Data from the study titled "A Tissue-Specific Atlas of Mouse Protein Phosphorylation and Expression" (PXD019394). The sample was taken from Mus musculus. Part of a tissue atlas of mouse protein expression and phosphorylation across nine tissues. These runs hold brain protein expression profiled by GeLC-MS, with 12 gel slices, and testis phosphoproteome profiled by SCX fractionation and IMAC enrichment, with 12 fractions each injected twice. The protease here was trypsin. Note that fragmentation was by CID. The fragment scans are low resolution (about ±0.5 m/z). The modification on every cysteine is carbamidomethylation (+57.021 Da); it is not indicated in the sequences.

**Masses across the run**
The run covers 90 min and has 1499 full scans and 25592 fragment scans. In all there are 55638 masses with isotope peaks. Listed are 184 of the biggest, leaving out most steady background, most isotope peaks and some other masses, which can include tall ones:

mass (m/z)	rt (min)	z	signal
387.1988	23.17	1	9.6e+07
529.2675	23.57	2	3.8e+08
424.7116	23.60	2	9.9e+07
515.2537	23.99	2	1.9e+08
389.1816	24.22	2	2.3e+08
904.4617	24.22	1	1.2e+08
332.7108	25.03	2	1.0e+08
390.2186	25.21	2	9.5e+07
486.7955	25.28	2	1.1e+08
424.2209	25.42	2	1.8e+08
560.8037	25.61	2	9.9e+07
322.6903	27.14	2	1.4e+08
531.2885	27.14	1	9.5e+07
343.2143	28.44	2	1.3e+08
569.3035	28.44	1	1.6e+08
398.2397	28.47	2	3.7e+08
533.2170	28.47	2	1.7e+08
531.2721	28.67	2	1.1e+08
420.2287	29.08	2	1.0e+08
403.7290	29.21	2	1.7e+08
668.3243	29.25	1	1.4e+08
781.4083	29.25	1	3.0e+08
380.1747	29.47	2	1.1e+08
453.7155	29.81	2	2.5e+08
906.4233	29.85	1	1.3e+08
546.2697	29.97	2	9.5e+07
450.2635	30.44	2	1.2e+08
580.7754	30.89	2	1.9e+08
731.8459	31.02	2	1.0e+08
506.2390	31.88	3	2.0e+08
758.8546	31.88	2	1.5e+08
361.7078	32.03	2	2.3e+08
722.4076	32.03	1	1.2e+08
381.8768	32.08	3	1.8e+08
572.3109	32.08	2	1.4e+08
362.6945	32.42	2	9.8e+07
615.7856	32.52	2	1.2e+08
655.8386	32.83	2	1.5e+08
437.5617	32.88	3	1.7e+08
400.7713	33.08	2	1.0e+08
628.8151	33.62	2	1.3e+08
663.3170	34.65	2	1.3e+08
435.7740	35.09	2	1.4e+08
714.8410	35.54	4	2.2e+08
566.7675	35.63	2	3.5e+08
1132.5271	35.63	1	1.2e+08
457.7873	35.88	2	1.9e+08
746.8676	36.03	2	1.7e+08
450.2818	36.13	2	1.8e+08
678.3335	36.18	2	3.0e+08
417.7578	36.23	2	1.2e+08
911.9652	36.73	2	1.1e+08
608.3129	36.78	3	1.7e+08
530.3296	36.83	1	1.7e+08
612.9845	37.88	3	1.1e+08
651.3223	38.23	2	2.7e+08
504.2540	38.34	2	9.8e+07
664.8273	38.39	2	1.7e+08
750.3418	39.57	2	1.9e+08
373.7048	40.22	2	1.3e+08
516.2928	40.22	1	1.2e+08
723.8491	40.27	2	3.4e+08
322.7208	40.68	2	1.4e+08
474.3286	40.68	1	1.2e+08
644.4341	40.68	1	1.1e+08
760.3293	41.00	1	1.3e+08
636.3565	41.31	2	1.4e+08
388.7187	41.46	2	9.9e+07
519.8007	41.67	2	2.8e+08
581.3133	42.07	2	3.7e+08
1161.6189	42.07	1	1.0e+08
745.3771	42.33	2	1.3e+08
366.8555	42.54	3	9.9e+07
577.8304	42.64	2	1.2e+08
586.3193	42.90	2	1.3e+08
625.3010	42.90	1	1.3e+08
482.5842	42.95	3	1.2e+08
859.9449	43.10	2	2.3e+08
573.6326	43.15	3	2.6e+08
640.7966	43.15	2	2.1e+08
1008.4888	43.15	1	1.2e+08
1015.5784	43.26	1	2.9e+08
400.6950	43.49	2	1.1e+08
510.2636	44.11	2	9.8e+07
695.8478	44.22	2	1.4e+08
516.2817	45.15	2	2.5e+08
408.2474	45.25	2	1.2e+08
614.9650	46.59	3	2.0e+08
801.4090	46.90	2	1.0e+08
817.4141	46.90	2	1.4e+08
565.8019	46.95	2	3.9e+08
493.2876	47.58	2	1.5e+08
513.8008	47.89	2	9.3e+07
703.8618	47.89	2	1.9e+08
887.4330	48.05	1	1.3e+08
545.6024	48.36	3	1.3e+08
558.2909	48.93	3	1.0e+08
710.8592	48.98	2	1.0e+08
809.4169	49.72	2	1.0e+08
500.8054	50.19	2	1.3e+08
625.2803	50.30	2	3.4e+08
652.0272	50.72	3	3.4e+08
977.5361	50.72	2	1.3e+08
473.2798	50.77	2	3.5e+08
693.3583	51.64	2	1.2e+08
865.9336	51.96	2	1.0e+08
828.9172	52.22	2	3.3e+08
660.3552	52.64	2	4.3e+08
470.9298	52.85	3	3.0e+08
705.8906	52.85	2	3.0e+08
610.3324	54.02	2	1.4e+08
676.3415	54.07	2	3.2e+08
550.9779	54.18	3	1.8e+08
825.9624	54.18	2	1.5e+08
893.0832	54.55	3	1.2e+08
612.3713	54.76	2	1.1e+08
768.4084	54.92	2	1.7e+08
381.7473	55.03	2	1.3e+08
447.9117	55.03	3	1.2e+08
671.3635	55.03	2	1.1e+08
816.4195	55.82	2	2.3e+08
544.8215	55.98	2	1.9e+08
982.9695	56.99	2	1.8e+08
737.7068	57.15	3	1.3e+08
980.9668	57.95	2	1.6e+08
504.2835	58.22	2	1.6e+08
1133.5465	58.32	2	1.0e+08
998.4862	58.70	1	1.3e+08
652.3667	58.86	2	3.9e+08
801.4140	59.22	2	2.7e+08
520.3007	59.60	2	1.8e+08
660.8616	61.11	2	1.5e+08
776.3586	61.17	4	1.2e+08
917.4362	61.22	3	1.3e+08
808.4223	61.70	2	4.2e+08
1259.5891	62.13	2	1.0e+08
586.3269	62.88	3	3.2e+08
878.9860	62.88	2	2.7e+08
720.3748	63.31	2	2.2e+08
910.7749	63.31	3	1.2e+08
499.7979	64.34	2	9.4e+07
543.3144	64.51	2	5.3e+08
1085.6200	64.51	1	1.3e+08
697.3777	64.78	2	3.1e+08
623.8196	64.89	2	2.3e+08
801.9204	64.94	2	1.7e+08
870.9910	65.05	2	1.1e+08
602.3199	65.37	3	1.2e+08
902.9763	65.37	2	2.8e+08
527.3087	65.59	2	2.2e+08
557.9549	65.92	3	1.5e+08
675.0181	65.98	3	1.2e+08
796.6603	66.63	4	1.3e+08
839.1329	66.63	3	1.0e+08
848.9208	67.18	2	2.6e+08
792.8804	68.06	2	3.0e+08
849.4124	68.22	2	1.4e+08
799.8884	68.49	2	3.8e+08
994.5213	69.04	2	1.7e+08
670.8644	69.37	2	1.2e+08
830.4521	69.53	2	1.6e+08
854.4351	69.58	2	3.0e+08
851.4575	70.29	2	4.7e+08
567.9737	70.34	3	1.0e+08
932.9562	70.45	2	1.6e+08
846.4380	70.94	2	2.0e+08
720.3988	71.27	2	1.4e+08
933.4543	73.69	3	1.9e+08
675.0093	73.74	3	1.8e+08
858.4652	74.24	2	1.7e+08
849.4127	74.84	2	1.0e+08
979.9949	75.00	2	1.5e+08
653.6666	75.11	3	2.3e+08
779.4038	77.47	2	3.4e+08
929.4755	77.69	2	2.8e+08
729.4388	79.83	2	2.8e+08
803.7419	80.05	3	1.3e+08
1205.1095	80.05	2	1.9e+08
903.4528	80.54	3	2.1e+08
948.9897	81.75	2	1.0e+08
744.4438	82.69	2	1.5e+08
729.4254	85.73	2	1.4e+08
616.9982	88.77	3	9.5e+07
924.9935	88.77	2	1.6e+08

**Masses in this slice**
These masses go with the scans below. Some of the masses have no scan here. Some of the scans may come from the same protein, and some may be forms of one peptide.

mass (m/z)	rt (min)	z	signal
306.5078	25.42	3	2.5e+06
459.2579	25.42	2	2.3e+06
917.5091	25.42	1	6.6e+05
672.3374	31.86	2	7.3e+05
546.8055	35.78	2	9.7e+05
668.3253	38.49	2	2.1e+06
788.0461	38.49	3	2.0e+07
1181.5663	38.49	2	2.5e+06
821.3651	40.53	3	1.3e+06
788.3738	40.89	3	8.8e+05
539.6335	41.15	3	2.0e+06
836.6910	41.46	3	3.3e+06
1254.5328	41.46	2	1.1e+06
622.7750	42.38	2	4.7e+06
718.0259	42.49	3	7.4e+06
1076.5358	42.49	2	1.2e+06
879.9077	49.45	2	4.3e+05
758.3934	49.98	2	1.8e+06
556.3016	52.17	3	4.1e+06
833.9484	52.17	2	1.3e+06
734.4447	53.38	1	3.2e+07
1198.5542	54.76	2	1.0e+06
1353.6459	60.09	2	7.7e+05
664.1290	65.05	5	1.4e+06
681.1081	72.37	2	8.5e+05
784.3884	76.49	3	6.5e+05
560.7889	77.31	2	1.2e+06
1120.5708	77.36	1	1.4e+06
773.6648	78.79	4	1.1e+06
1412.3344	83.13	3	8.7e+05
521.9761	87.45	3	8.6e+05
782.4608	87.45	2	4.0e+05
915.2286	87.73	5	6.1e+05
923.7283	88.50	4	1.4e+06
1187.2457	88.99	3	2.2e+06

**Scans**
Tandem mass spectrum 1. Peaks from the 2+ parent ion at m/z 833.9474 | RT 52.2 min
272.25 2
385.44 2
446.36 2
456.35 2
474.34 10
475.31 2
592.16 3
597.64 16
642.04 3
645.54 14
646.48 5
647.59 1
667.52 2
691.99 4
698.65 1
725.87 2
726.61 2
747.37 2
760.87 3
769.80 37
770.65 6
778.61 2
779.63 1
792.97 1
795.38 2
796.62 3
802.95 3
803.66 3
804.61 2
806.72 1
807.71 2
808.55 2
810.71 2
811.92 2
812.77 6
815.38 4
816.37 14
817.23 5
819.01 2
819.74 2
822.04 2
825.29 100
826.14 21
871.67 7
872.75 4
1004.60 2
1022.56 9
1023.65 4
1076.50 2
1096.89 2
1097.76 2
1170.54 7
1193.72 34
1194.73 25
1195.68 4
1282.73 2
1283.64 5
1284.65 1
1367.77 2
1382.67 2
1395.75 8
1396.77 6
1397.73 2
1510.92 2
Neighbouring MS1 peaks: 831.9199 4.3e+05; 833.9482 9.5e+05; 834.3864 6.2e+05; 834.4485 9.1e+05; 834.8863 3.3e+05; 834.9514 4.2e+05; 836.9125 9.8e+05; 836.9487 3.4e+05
Peak labels: 272.25 is y2, 385.44 is y3, 474.34 is b4, 475.31 is b4 13C, 597.64 is y10++, 645.54 is y5, 646.48 is y5 13C, 769.80 is y13++, 796.62 is b7, 825.29 is prec-H2O++, 871.67 is y7, 872.75 is y7 13C, 1004.60 is b9-H2O, 1022.56 is b9, 1023.65 is b9 13C, 1193.72 is y10, 1194.73 is y10 13C, 1282.73 is b11, 1395.75 is b12, 1396.77 is b12 13C
Peptide: ESTRPPQPEFLLPR
Certainty: very strong
Source protein: Caytaxin (Atcay, Q8BHE3)

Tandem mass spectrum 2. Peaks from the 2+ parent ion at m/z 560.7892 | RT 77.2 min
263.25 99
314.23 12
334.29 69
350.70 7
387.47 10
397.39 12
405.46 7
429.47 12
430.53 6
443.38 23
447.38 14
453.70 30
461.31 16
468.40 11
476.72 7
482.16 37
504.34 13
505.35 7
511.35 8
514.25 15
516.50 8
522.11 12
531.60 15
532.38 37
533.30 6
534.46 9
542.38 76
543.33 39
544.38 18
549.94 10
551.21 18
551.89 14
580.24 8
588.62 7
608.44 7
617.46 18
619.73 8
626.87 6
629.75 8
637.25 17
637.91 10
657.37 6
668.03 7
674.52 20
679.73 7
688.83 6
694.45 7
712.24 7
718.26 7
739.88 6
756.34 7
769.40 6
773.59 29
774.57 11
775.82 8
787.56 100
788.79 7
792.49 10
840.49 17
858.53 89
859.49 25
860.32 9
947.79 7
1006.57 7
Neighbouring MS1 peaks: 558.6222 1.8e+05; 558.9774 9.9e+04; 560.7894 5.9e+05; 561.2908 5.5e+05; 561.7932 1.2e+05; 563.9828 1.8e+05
Peak labels: 263.25 is y2, 334.29 is y3, 447.38 is y4 or b4, 504.34 is y5, 542.38 is b5-H2O, 551.89 is prec-H2O++, 617.46 is b6, 674.52 is y7, 787.56 is b8, 840.49 is b9-H2O, 858.53 is b9, 859.49 is b9 13C
Peptide: VSMELGGLAPF
Certainty: very strong
Source protein: Succinate-semialdehyde dehydrogenase, mitochondrial (Aldh5a1, Q8BWF0)

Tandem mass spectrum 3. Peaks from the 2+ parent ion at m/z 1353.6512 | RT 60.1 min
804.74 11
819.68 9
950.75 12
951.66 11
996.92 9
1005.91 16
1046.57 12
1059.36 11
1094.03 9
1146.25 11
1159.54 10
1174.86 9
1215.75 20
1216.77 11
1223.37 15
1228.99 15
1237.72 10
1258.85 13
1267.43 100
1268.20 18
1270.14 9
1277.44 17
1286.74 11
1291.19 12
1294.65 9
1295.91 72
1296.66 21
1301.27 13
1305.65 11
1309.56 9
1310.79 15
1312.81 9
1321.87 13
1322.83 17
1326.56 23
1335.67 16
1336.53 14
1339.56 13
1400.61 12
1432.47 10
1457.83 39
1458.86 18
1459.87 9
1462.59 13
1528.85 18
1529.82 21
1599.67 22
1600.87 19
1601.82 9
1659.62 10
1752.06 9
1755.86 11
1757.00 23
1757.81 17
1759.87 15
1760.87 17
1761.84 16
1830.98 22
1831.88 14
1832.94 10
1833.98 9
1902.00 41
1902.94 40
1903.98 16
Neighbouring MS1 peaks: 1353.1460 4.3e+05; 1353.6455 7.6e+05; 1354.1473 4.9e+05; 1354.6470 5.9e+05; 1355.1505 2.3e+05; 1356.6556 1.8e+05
Peak labels: none
Peptide: not identified

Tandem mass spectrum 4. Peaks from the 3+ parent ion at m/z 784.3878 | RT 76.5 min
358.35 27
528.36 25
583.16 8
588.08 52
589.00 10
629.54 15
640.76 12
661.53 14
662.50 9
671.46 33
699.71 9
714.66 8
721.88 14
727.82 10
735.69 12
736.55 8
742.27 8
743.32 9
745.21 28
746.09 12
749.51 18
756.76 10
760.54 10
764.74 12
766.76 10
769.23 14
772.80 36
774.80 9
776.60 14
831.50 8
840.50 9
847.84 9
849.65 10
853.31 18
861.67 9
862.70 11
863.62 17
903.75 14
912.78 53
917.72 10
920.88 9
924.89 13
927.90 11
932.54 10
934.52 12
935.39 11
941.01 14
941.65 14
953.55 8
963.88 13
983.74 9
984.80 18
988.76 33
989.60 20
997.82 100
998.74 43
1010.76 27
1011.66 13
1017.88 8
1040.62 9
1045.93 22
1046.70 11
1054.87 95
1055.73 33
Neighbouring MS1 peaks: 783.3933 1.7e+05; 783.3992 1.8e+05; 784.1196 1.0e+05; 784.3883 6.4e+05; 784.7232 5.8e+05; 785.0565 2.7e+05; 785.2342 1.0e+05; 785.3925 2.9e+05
Peak labels: 358.35 is y3, 528.36 is y5, 629.54 is y6, 671.46 is b12++, 745.21 is b13++, 776.60 is y7, 863.62 is y8, 912.78 is b16++, 941.01 is b17++, 988.76 is b18-H2O++, 997.82 is b18++, 1010.76 is y9, 1011.66 is y9 13C, 1040.62 is b9, 1054.87 is b19++
Peptide: GTWSHITEQIGMFSFTGLNPK
Certainty: very strong
Source protein: Aspartate aminotransferase, cytoplasmic (Got1, P05201)

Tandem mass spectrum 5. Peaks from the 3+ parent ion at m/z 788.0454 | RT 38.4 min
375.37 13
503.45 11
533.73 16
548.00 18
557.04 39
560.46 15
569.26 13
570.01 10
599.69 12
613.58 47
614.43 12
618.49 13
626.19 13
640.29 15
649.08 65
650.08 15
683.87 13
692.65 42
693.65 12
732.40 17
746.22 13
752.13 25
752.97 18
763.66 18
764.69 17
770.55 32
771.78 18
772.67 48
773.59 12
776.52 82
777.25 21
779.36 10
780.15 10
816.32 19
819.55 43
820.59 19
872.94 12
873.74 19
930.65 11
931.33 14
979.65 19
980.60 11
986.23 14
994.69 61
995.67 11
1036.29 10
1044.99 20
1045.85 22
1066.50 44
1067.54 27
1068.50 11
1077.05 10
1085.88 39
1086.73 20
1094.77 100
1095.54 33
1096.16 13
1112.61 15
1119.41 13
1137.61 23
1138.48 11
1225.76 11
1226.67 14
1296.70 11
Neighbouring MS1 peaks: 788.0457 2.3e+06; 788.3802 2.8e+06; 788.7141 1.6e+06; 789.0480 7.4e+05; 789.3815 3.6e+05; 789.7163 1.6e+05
Peak labels: 375.37 is y3, 503.45 is y4, 548.00 is b10-H2O++, 557.04 is b10++, 569.26 is y10++, 613.58 is b11++, 618.49 is y5, 626.19 is y11++, 649.08 is b12++, 692.65 is b13++, 732.40 is y6, 763.66 is b14-H2O++, 772.67 is b14++, 816.32 is b15++, 819.55 is y7, 820.59 is y7 13C, 872.94 is b16++, 930.65 is b17++, 979.65 is y8, 980.60 is y8 13C, 994.69 is b18++, 1036.29 is b19-H2O++, 1044.99 is b19++, 1066.50 is y9, 1067.54 is y9 13C, 1085.88 is b20-H2O++, 1094.77 is b20++, 1112.61 is b10, 1137.61 is y10, 1138.48 is y10 13C, 1225.76 is b11, 1296.70 is b12
Peptide: MVRPNQDGTLIASCSNDQTVR
Certainty: very strong
Source protein: Platelet-activating factor acetylhydrolase IB subunit beta (Pafah1b1, P63005)

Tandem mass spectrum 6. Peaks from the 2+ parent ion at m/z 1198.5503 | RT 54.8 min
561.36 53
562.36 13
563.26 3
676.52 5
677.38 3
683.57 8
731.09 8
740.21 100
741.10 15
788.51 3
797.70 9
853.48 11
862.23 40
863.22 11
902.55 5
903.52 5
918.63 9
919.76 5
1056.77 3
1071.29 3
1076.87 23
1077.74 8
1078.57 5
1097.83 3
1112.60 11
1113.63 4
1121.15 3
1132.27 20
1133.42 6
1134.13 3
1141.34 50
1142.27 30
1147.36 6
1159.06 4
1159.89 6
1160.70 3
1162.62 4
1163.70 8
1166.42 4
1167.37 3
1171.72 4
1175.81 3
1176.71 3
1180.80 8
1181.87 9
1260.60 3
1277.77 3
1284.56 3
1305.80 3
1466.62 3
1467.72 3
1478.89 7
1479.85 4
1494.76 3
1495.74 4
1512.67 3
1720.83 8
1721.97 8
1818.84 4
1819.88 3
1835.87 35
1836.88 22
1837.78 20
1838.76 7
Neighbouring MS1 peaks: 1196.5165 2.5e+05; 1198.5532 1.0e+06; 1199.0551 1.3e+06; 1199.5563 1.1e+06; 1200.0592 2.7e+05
Peak labels: 561.36 is y5, 562.36 is y5 13C, 676.52 is y6, 683.57 is y12++, 731.09 is y13-H2O++, 740.21 is y13++, 797.70 is y14++, 862.23 is y15++, 902.55 is y8, 918.63 is b15++, 1076.87 is y18++, 1112.60 is y10, 1113.63 is y10 13C, 1132.27 is y19-H2O++, 1141.34 is y19++, 1284.56 is b10, 1478.89 is y13, 1479.85 is y13 13C, 1494.76 is b12, 1495.74 is b12 13C, 1720.83 is b14, 1721.97 is b14 13C, 1818.84 is b15-NH3, 1835.87 is b15, 1836.88 is b15 13C
Peptide: DEWQDEDLPRPLPEDTGVER
Certainty: very strong
Source protein: Caytaxin (Atcay, Q8BHE3)

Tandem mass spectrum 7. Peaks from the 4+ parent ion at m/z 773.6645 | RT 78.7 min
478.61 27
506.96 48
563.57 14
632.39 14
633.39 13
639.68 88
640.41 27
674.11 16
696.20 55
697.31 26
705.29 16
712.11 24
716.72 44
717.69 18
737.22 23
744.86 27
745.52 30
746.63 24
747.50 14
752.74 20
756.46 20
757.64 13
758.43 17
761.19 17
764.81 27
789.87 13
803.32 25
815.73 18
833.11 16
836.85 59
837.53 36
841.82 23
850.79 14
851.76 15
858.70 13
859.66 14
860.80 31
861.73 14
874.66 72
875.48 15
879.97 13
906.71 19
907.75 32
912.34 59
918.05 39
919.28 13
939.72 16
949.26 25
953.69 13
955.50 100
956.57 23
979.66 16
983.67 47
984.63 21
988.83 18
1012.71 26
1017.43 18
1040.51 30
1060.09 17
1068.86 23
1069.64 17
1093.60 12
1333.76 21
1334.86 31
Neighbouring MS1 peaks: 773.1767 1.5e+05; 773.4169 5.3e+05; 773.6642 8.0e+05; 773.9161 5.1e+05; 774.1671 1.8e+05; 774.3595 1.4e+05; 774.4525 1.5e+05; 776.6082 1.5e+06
Peak labels: 506.96 is y9++, 563.57 is y10++ or b14-H2O+++, 632.39 is y5, 745.52 is y6, 815.73 is y14++, 836.85 is y21+++, 858.70 is y7, 918.05 is b15++, 955.50 is y8, 956.57 is y8 13C, 979.66 is b8, 983.67 is b16++, 1012.71 is y9, 1068.86 is b18++, 1333.76 is b11
Peptide: DIEIIHEELQLKDEEMIGPILDKLEK via the M+1 peak
Certainty: very strong
Source protein: Obg-like ATPase 1 (Ola1, Q9CZ30)

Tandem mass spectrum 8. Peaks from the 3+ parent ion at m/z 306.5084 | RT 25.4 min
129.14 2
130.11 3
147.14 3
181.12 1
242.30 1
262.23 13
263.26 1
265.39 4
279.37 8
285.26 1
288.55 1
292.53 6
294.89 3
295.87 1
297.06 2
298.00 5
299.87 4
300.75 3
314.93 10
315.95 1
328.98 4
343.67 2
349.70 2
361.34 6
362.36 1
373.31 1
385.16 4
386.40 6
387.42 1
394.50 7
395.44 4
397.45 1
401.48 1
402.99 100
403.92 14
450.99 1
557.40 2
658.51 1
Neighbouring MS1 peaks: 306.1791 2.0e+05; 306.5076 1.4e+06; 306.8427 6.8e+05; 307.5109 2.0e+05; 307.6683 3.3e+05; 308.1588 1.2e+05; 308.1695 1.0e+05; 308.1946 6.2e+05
Peak labels: 129.14 is y1-H2O, 130.11 is y1-NH3, 147.14 is y1, 262.23 is y2, 265.39 is y4-H2O++, 279.37 is b4++, 328.98 is b5++, 361.34 is y3, 362.36 is y3 13C, 386.40 is b6++, 402.99 is y6++
Peptide: IKEWVDK
Certainty: very strong
Source protein: Obg-like ATPase 1 (Ola1, Q9CZ30)

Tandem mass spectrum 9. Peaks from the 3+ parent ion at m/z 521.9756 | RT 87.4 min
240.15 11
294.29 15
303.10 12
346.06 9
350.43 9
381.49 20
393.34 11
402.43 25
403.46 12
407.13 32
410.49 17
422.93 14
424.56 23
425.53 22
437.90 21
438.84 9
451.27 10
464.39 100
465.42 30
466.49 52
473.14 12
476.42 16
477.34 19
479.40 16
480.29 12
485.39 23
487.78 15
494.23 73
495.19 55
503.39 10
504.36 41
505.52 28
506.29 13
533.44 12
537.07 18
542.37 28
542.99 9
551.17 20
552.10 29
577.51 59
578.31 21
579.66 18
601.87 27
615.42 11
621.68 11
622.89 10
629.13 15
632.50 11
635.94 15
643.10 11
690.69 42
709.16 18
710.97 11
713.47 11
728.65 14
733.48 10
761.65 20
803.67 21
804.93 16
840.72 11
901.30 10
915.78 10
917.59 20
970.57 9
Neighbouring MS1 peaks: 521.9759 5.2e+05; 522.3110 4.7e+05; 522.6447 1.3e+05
Peak labels: 294.29 is y2, 346.06 is y6++, 381.49 is b6++, 402.43 is y7++, 407.13 is y3, 437.90 is b7++, 464.39 is y4, 465.42 is y4 13C, 494.23 is b8++, 551.17 is b9++, 577.51 is y5, 578.31 is y5 13C, 579.66 is b10++, 615.42 is b5-NH3, 632.50 is b5, 635.94 is b11++ or y11-H2O++, 690.69 is y6, 709.16 is y12++, 803.67 is y7
Peptide: FKDQLELLLGLFK
Certainty: very strong
Source protein: Protein-lysine N-trimethyltransferase SMYD5 (Smyd5, Q3TYX3)

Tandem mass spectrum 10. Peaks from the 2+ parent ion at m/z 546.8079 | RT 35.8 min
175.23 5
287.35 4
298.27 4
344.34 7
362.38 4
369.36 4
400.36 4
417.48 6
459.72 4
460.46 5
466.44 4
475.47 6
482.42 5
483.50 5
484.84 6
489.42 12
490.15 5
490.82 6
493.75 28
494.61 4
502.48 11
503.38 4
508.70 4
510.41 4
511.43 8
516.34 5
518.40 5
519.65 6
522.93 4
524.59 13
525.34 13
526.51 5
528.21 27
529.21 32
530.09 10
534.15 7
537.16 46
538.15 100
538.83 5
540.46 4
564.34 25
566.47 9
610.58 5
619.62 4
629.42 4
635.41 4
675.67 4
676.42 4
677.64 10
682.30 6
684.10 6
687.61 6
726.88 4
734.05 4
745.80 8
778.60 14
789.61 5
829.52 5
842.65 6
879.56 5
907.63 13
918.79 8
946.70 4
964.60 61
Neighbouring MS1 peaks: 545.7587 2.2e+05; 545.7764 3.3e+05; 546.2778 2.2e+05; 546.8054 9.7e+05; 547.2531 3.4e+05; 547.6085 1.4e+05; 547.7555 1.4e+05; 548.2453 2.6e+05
Peak labels: 175.23 is y1, 298.27 is b3-NH3, 400.36 is y3-NH3, 417.48 is y3, 511.43 is b5-H2O, 529.21 is b5, 530.09 is b5 13C, 538.15 is prec-H2O++, 564.34 is y4, 676.42 is b6, 677.64 is y5, 778.60 is y6, 789.61 is b7, 907.63 is y7, 918.79 is b8, 946.70 is y8-H2O, 964.60 is y8
Peptide: KGETIFIER
Certainty: very strong
Source protein: Protein-lysine N-trimethyltransferase SMYD5 (Smyd5, Q3TYX3)

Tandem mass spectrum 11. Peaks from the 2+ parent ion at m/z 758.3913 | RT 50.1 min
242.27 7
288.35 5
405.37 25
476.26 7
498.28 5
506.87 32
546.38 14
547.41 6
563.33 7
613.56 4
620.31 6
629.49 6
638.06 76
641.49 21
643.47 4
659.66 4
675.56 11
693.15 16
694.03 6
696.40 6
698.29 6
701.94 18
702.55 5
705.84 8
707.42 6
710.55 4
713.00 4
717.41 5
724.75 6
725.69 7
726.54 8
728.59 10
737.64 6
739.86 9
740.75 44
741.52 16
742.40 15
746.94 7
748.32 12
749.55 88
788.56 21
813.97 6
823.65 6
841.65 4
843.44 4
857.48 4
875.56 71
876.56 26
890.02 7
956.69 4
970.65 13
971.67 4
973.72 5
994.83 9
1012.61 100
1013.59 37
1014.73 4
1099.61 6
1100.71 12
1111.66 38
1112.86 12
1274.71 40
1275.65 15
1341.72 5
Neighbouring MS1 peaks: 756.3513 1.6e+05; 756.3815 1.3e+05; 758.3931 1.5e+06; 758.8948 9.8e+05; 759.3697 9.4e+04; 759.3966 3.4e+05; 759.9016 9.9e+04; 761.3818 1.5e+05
Peak labels: 242.27 is b2, 405.37 is b3, 506.87 is y8++, 546.38 is y4, 547.41 is y4 13C, 613.56 is a5, 638.06 is y10++, 641.49 is b5, 675.56 is y5, 693.15 is y11-H2O++, 701.94 is y11++, 710.55 is b6-H2O, 728.59 is b6, 749.55 is prec-H2O++, 788.56 is y6, 823.65 is b7-H2O, 841.65 is b7, 857.48 is y7-H2O, 875.56 is y7, 876.56 is y7 13C, 970.65 is b8, 971.67 is b8 13C, 1012.61 is y8, 1013.59 is y8 13C, 1099.61 is b9, 1111.66 is y9, 1274.71 is y10, 1275.65 is y10 13C, 1341.72 is b11
Peptide: IQYVHSLEELER
Certainty: very strong
Source protein: Caytaxin (Atcay, Q8BHE3)

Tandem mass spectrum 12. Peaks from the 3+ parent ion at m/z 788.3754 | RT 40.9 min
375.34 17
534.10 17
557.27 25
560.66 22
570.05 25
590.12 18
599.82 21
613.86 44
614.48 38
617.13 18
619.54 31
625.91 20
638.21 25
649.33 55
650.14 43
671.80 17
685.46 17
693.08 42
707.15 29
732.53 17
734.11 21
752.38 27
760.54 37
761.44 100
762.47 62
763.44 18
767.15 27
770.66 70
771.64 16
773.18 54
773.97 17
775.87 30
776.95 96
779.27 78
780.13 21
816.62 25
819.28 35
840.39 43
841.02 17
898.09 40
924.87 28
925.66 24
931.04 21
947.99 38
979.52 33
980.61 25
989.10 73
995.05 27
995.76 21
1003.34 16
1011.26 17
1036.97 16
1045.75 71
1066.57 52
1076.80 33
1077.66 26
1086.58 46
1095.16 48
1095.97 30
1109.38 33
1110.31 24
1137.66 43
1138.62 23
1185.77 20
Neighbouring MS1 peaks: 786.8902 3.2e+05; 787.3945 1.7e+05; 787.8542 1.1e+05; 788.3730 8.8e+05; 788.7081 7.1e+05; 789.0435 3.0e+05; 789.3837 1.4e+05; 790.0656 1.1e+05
Relative to scan 5, the neutral mass is about 0.99 Da heavier. Shared peaks include that scan's b18++, b20++, y3, y6, y8, y9, y10 and y11++.
Peak labels: 375.34 is y3, 534.10 is y9++, 557.27 is b10++, 613.86 is b11++, 625.91 is y11++, 649.33 is b12++, 693.08 is b13++, 732.53 is y6, 761.44 is y14++, 773.18 is b14++, 816.62 is b15++, 819.28 is y7 or y15++, 931.04 is b17++, 979.52 is y8, 980.61 is y8 13C, 989.10 is y18++, 995.05 is b18++, 1045.75 is b19++, 1066.57 is y9, 1095.16 is b20++, 1137.66 is y10, 1138.62 is y10 13C
Peptide: MVRPN[Deamidated]QDGTLIASCSNDQTVR
Certainty: weak
Also possible: MVRPNQ[Deamidated]DGTLIASCSNDQTVR - very weak; MVR[Deamidated]PNQDGTLIASCSNDQTVR - very weak
Too few site-determining ions to place the modification firmly.
Source protein: Platelet-activating factor acetylhydrolase IB subunit beta (Pafah1b1, P63005)

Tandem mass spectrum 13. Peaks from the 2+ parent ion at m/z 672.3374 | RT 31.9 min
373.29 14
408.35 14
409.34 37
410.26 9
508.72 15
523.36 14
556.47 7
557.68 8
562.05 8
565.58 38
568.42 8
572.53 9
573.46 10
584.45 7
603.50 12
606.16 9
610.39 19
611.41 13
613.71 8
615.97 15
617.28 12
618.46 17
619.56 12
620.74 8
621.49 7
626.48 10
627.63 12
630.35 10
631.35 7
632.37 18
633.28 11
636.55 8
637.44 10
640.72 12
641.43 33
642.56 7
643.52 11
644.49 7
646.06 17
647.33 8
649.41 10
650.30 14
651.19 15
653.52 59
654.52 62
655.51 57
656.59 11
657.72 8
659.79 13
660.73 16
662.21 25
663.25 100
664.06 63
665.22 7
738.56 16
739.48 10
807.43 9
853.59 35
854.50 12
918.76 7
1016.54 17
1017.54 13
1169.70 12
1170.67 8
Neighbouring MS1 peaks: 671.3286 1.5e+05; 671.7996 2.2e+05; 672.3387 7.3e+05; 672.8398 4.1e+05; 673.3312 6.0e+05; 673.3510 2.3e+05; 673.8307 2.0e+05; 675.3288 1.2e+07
Peak labels: 409.34 is y3, 410.26 is y3 13C, 523.36 is y4, 556.47 is y9-H2O++, 565.58 is y9++, 610.39 is y5, 615.97 is y10++, 663.25 is prec-H2O++, 738.56 is y6, 739.48 is y6 13C, 853.59 is y7, 854.50 is y7 13C, 1016.54 is y8, 1017.54 is y8 13C, 1169.70 is b10, 1170.67 is b10 13C
Peptide: LTLYDQSNPHR
Certainty: very strong
Source protein: Endothelin receptor type B (Ednrb, P48302)

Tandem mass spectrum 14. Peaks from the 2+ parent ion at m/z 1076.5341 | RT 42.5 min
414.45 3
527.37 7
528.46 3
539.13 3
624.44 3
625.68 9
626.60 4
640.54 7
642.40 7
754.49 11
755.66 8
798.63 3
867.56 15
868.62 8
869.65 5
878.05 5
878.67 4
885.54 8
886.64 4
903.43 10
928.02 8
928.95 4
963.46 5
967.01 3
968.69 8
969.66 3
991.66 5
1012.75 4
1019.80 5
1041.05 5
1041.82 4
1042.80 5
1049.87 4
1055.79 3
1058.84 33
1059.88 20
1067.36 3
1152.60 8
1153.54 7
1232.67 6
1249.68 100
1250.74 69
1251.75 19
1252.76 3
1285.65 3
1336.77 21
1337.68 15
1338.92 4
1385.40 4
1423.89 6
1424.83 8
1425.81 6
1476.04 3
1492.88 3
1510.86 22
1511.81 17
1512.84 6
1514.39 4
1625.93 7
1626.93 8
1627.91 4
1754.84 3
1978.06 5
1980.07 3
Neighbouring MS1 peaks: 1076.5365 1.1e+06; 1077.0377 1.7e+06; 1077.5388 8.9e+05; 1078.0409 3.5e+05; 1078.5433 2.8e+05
Peak labels: 624.44 is b7-H2O, 625.68 is y12++, 640.54 is y6, 642.40 is b7, 754.49 is y7, 798.63 is b9-H2O, 867.56 is y8, 868.62 is y8 13C, 878.05 is y17++, 885.54 is b10-H2O, 886.64 is b10-H2O 13C, 903.43 is b10, 968.69 is y9, 969.66 is y9 13C, 991.66 is y20++, 1055.79 is y10, 1152.60 is y11, 1153.54 is y11 13C, 1232.67 is y12-NH3, 1249.68 is y12, 1250.74 is y12 13C, 1285.65 is b14, 1336.77 is y13, 1337.68 is y13 13C, 1423.89 is y14, 1492.88 is y15-H2O, 1510.86 is y15, 1511.81 is y15 13C, 1754.84 is y17, 1978.06 is b21
Peptide: LGGAVEDSSSPPSTLNLSGAHR
Certainty: very strong
Source protein: Caytaxin (Atcay, Q8BHE3)

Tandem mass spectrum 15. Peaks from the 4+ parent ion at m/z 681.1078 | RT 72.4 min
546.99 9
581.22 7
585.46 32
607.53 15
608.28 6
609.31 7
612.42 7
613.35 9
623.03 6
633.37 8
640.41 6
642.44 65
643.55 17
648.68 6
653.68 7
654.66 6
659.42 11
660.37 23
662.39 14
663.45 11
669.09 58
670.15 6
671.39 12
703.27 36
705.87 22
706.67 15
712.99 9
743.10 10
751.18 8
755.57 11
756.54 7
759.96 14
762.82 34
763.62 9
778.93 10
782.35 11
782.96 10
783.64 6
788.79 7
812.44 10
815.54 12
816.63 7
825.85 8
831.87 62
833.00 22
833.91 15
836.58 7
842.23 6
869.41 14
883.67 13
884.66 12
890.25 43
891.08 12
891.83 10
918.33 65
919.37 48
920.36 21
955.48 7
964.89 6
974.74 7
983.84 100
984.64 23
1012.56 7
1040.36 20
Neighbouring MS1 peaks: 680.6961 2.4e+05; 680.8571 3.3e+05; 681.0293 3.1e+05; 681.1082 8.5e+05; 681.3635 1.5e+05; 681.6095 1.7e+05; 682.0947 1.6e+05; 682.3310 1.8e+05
Peak labels: 546.99 is b9++, 585.46 is y5, 642.44 is y6, 643.55 is y6 13C, 751.18 is y13++, 755.57 is y7, 831.87 is y21+++, 869.41 is y22+++ or y8-NH3, 918.33 is b15++, 983.84 is b16++, 1040.36 is b17++
Peptide: DIEIIHEELQLKDEEMIGPILDK via the M+1 peak
Certainty: strong
Also possible: DIEIIHEELQ[Deamidated]LKDEEMIGPILDK - very weak
A deamidated peptide is hard to tell from a heavier isotope of the unmodified one.
Source protein: Obg-like ATPase 1 (Ola1, Q9CZ30)

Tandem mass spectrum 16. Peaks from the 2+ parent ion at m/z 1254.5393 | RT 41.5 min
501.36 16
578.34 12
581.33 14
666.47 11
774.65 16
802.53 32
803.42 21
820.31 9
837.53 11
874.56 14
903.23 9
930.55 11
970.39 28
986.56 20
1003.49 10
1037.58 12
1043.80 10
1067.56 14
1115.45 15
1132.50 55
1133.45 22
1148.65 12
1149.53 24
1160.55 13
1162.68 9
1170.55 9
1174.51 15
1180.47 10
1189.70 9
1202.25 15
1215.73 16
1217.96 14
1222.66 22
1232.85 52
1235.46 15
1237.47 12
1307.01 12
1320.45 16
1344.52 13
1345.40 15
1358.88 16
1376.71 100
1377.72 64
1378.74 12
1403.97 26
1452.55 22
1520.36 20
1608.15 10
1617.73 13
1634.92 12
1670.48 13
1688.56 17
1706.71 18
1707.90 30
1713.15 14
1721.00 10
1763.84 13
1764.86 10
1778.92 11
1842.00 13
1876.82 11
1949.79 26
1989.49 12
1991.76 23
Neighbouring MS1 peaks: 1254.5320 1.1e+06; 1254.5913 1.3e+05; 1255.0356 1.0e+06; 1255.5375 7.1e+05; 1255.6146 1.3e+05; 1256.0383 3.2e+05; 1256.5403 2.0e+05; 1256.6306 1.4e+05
Peak labels: 501.36 is y4, 802.53 is b7, 874.56 is y7, 1003.49 is y8, 1115.45 is y9-NH3, 1132.50 is y9, 1133.45 is y9 13C, 1344.52 is y11, 1376.71 is b12, 1377.72 is b12 13C, 1617.73 is b14-NH3, 1634.92 is b14, 1706.71 is y14, 1763.84 is b15, 1764.86 is b15 13C
Peptide: RVSVCAETFNPDEEEEDNDPR
Certainty: strong
Source protein: cAMP-dependent protein kinase type II-alpha regulatory subunit (Prkar2a, P12367)

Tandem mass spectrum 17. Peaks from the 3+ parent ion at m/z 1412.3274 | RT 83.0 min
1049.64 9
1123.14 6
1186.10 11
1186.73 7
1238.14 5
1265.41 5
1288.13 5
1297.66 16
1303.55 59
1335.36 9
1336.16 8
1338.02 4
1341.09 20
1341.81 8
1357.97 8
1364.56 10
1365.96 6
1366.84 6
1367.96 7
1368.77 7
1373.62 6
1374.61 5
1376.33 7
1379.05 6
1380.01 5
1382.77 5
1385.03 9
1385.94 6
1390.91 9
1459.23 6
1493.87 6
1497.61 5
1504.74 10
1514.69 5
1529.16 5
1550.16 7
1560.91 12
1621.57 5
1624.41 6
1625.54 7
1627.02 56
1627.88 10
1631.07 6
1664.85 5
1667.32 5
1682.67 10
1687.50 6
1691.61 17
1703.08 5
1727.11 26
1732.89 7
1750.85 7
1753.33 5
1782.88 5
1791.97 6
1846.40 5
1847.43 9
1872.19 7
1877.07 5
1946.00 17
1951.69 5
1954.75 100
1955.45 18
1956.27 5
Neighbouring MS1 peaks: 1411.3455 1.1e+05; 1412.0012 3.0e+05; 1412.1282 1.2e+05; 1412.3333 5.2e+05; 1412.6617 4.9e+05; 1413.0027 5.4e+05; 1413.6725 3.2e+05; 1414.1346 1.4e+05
Peak labels: 1049.64 is y9, 1123.14 is b21++, 1186.73 is y20++, 1303.55 is y34+++, 1390.91 is y12, 1560.91 is y14, 1627.02 is y28++, 1791.97 is y31++, 1946.00 is y34-H2O++, 1954.75 is y34++
Peptide: AAALPTQEAEPQEEAEVVHEDN[Deamidated]EWGIELVSEVSEEELK
Certainty: moderate
Also possible: AAALPTQEAEPQ[Deamidated]EEAEVVHEDNEWGIELVSEVSEEELK - very weak; AAALPTQEAEPQEEAEVVHEDNEWGIELVSEVSEEELK via the M+1 peak - very weak
Source protein: Ubiquitin-like modifier-activating enzyme 5 (Uba5, Q8VE47), if the peptide is right

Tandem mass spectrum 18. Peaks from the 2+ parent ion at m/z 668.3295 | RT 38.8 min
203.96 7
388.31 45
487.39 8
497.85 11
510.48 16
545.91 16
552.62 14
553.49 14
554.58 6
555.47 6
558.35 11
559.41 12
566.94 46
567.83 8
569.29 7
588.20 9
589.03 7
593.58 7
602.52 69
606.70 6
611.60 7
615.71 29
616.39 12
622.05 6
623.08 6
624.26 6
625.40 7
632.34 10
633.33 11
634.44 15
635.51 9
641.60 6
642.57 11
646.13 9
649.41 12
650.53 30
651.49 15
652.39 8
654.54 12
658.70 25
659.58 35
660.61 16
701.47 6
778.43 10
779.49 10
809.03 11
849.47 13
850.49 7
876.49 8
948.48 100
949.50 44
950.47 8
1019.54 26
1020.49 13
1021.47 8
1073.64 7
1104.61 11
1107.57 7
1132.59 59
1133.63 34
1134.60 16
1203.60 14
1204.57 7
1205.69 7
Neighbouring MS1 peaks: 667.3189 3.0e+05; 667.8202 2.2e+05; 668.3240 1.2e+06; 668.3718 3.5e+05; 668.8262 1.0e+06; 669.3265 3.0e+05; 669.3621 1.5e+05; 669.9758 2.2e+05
Peak labels: 388.31 is y4, 487.39 is y5, 510.48 is b9++, 558.35 is y6, 566.94 is b10++, 602.52 is b11++, 632.34 is b5-NH3, 649.41 is b5, 659.58 is prec-H2O++, 778.43 is b6, 849.47 is b7, 850.49 is b7 13C, 948.48 is b8, 949.50 is b8 13C, 1019.54 is b9, 1020.49 is b9 13C, 1073.64 is y10, 1104.61 is a10, 1132.59 is b10, 1133.63 is b10 13C, 1203.60 is b11, 1204.57 is b11 13C
Peptide: FDKEEEAVAIAN
Certainty: very strong
Source protein: Succinate-semialdehyde dehydrogenase, mitochondrial (Aldh5a1, Q8BWF0)

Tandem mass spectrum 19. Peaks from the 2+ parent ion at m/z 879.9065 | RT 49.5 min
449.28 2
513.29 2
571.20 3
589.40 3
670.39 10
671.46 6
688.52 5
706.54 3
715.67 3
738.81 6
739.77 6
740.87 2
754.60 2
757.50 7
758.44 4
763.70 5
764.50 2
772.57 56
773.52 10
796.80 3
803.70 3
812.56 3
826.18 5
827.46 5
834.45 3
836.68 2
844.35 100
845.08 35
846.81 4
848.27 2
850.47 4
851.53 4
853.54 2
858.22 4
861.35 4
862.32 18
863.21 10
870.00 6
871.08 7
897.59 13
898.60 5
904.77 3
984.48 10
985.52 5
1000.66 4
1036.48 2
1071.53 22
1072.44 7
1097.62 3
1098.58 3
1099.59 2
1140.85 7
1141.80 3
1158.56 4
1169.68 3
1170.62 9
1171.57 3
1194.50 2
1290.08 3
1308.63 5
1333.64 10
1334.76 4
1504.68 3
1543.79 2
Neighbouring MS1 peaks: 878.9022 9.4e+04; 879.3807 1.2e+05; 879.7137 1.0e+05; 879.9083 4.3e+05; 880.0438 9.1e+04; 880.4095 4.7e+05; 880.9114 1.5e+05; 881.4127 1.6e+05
Peak labels: 449.28 is y7++, 513.29 is y4, 589.40 is b5, 670.39 is b6-H2O, 688.52 is b6, 757.50 is b7-H2O, 772.57 is y13++, 844.35 is b8-H2O, 862.32 is b8, 863.21 is b8 13C, 871.08 is prec-H2O++, 897.59 is y7, 898.60 is y7 13C, 984.48 is y8, 985.52 is y8 13C, 1071.53 is y9, 1072.44 is y9 13C, 1170.62 is y10, 1171.57 is y10 13C, 1333.64 is y11, 1334.76 is y11 13C, 1543.79 is y13
Peptide: NTPIYVSSPTWENHN
Certainty: very strong
Source protein: Aspartate aminotransferase, cytoplasmic (Got1, P05201)

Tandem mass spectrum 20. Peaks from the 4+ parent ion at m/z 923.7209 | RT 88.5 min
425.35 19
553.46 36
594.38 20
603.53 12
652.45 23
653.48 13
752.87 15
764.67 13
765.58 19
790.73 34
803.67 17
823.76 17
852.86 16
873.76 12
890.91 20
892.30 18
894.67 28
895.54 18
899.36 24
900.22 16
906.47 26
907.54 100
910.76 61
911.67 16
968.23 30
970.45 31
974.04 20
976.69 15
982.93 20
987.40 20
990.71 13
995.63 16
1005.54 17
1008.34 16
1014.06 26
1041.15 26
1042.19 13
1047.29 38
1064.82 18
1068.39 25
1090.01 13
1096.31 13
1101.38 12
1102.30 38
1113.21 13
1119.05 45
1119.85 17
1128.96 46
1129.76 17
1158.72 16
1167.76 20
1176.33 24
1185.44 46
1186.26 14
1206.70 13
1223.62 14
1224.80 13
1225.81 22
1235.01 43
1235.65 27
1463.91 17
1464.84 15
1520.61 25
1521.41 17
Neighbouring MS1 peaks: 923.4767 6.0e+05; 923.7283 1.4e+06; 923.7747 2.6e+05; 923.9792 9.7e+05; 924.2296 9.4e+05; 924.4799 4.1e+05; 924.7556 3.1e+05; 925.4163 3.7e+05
Peak labels: 425.35 is y3, 553.46 is y4, 652.45 is y5, 653.48 is y5 13C, 765.58 is y6, 892.30 is b17++, 894.67 is y7, 895.54 is y7 13C, 974.04 is y25+++, 995.63 is y8, 1064.82 is b20++, 1128.96 is b21++, 1167.76 is b12-H2O, 1185.44 is b22++ or b12, 1206.70 is y10-NH3, 1223.62 is y10, 1224.80 is y10 13C, 1235.01 is b23++
Peptide: LSGLTSTLPDTVLSHLFSQ[Deamidated]EELVNNTELVQSYR
Certainty: weak
Also possible: LSGLTSTLPDTVLSHLFSQEELVNNTELVQSYR via the M+1 peak - very weak; LSGLTSTLPDTVLSHLFSQEELVN[Deamidated]NTELVQSYR - very weak; LSGLTSTLPDTVLSHLFSQEELVNN[Deamidated]TELVQSYR - very weak
Source protein: Protein NDRG4 (Ndrg4, Q8BTG7), if the peptide is right

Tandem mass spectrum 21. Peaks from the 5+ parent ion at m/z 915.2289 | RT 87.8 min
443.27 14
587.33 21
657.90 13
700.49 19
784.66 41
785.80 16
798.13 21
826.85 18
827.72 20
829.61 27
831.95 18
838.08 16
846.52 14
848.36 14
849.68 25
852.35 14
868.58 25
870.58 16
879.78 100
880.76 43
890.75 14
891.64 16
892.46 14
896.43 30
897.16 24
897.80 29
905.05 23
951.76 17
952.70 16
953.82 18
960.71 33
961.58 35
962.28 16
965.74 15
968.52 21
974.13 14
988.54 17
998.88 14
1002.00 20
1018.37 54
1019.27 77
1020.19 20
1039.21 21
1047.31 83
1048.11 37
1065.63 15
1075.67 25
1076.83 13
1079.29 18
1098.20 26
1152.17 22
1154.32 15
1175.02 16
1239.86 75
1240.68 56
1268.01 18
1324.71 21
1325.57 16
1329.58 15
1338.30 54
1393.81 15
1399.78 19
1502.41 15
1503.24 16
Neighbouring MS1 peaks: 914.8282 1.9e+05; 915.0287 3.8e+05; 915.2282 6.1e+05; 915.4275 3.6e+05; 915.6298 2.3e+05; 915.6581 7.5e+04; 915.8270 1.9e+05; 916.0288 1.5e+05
Peak labels: 443.27 is b4, 587.33 is y5, 700.49 is y6, 784.66 is y13++, 798.13 is b14++, 827.72 is b8, 829.61 is y7, 879.78 is b15++, 960.71 is y8, 998.88 is y17++, 1047.31 is y18++, 1075.67 is y9, 1076.83 is y9 13C, 1239.86 is b21++, 1502.41 is b26++
Peptide: ITVEEALAHPYLEQYYDPTDEPVAEEPFTFDMELDDLPK via the M+2 peak
Certainty: strong
Source protein: Mitogen-activated protein kinase 3 (Mapk3, Q63844)

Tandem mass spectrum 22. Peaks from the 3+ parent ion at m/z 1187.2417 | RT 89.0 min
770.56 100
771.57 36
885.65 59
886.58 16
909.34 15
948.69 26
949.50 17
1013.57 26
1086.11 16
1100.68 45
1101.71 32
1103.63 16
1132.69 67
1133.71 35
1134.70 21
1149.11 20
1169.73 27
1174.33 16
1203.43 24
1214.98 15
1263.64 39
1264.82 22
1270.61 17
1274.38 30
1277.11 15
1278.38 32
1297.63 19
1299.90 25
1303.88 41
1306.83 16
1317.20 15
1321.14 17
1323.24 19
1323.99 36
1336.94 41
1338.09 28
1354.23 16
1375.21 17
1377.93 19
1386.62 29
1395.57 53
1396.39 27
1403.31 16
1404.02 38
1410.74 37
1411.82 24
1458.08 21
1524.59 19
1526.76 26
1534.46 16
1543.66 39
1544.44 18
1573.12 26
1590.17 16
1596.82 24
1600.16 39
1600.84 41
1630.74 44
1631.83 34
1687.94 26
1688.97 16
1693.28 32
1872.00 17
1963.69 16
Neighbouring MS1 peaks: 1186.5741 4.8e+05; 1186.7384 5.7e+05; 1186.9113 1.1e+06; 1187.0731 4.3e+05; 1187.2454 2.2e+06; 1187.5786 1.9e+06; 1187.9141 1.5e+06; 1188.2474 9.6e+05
Peak labels: 770.56 is y6, 771.57 is y6 13C, 885.65 is y7, 886.58 is y7 13C, 948.69 is b8, 949.50 is b8 13C, 1013.57 is y8, 1086.11 is y19++, 1100.68 is y9, 1101.71 is y9 13C, 1132.69 is b10, 1133.71 is b10 13C, 1149.11 is b22++, 1214.98 is y22++, 1263.64 is y10, 1264.82 is y10 13C, 1274.38 is b24++, 1306.83 is y24++, 1395.57 is b26++, 1410.74 is y11, 1411.82 is y11 13C, 1543.66 is b29++, 1600.16 is b30++, 1630.74 is y13, 1631.83 is y13 13C, 1693.28 is b31++, 1872.00 is y16
Peptide: FDKEEEAVAIAN[Deamidated]AAEVGLAGYFYSQDPAQIWR
Certainty: moderate
Source protein: Succinate-semialdehyde dehydrogenase, mitochondrial (Aldh5a1, Q8BWF0), if the peptide is right

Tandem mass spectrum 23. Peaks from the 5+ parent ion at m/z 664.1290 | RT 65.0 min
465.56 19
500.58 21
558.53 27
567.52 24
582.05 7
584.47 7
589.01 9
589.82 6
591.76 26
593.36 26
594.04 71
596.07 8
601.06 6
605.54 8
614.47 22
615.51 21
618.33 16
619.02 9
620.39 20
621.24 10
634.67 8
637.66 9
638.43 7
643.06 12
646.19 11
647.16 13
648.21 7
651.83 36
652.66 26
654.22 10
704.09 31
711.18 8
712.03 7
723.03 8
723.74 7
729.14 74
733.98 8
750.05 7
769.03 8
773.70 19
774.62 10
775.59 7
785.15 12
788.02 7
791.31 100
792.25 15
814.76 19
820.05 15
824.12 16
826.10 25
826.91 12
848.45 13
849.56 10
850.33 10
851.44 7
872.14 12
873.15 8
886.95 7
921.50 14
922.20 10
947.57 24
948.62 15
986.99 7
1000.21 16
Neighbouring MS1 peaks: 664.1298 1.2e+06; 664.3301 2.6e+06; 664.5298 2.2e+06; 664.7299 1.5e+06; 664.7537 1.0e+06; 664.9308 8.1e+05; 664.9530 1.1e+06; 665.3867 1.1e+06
Peak labels: 567.52 is b10++, 596.07 is b11++, 729.14 is y20+++, 788.02 is b15++, 848.45 is b8, 872.14 is y15++, 947.57 is b9, 948.62 is b9 13C
Peptide: VDHQTGPIVWGEPGTN[Deamidated]GQHAFYQLIHQGTK
Certainty: very weak
Also possible: VDHQTGPIVWGEPGTNGQHAFYQ[Deamidated]LIHQGTK - very weak; VDHQTGPIVWGEPGTNGQHAFYQLIHQ[Deamidated]GTK - very weak; VDHQTGPIVWGEPGTNGQ[Deamidated]HAFYQLIHQGTK - very weak
Too few site-determining ions to place the modification firmly.
Source protein: Glucose-6-phosphate isomerase (Gpi, P06745), if the peptide is right

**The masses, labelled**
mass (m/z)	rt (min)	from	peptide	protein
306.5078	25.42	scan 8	IKEWVDK	Ola1
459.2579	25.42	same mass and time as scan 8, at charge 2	IKEWVDK	Ola1
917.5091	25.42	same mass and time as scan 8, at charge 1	IKEWVDK	Ola1
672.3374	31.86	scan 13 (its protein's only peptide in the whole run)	LTLYDQSNPHR	Ednrb (rests on one peptide)
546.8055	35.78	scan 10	KGETIFIER	Smyd5
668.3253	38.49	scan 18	FDKEEEAVAIAN	Aldh5a1
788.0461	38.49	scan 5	MVRPNQDGTLIASCSNDQTVR	Pafah1b1
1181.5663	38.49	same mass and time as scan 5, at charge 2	MVRPNQDGTLIASCSNDQTVR	Pafah1b1
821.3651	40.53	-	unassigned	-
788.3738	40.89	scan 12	MVRPN[Deamidated]QDGTLIASCSNDQTVR (site uncertain)	Pafah1b1
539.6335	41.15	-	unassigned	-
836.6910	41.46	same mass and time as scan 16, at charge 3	RVSVCAETFNPDEEEEDNDPR	Prkar2a
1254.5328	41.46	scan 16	RVSVCAETFNPDEEEEDNDPR	Prkar2a
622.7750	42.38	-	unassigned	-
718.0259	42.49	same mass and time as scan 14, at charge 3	LGGAVEDSSSPPSTLNLSGAHR	Atcay
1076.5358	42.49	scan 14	LGGAVEDSSSPPSTLNLSGAHR	Atcay
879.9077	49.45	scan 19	NTPIYVSSPTWENHN	Got1
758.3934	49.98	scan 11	IQYVHSLEELER	Atcay
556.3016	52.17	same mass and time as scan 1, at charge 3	ESTRPPQPEFLLPR	Atcay
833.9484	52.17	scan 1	ESTRPPQPEFLLPR	Atcay
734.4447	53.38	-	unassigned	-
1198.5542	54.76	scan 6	DEWQDEDLPRPLPEDTGVER	Atcay
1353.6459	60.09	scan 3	unassigned	-
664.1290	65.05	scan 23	VDHQTGPIVWGEPGTN[Deamidated]GQHAFYQLIHQGTK (only a guess)	Gpi, if the peptide is right
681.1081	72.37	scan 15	DIEIIHEELQLKDEEMIGPILDK via the M+1 peak	Ola1
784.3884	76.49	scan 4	GTWSHITEQIGMFSFTGLNPK	Got1
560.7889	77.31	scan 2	VSMELGGLAPF	Aldh5a1
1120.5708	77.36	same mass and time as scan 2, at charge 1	VSMELGGLAPF	Aldh5a1
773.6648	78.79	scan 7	DIEIIHEELQLKDEEMIGPILDKLEK via the M+1 peak	Ola1
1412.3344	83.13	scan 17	AAALPTQEAEPQEEAEVVHEDN[Deamidated]EWGIELVSEVSEEELK (uncertain)	Uba5, if the peptide is right
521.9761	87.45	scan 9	FKDQLELLLGLFK	Smyd5
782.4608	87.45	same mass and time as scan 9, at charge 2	FKDQLELLLGLFK	Smyd5
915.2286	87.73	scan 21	ITVEEALAHPYLEQYYDPTDEPVAEEPFTFDMELDDLPK via the M+2 peak	Mapk3
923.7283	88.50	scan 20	LSGLTSTLPDTVLSHLFSQ[Deamidated]EELVNNTELVQSYR (only a guess)	Ndrg4, if the peptide is right
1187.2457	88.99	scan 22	FDKEEEAVAIAN[Deamidated]AAEVGLAGYFYSQDPAQIWR (uncertain)	Aldh5a1, if the peptide is right

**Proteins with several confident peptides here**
- Scans 1, 6, 11 and 14: 4 peptides of Caytaxin (Atcay, Q8BHE3). These scans cover residues 17-58, 296-307 and 333-346 of its 372 residues.
- Scans 2 and 18: 2 peptides of Succinate-semialdehyde dehydrogenase, mitochondrial (Aldh5a1, Q8BWF0). These scans cover residues 291-301 and 437-448 of its 523 residues. Scan 22 may belong here too.
- Scans 4 and 19: 2 peptides of Aspartate aminotransferase, cytoplasmic (Got1, P05201). These scans cover residues 131-145 and 349-369 of its 413 residues.
- Scans 7, 8 and 15: 3 peptides of Obg-like ATPase 1 (Ola1, Q9CZ30). These scans cover residues 144-169 and 247-253 of its 396 residues.
- Scans 9 and 10: 2 peptides of Protein-lysine N-trimethyltransferase SMYD5 (Smyd5, Q3TYX3). These scans cover residues 44-52 and 212-224 of its 416 residues.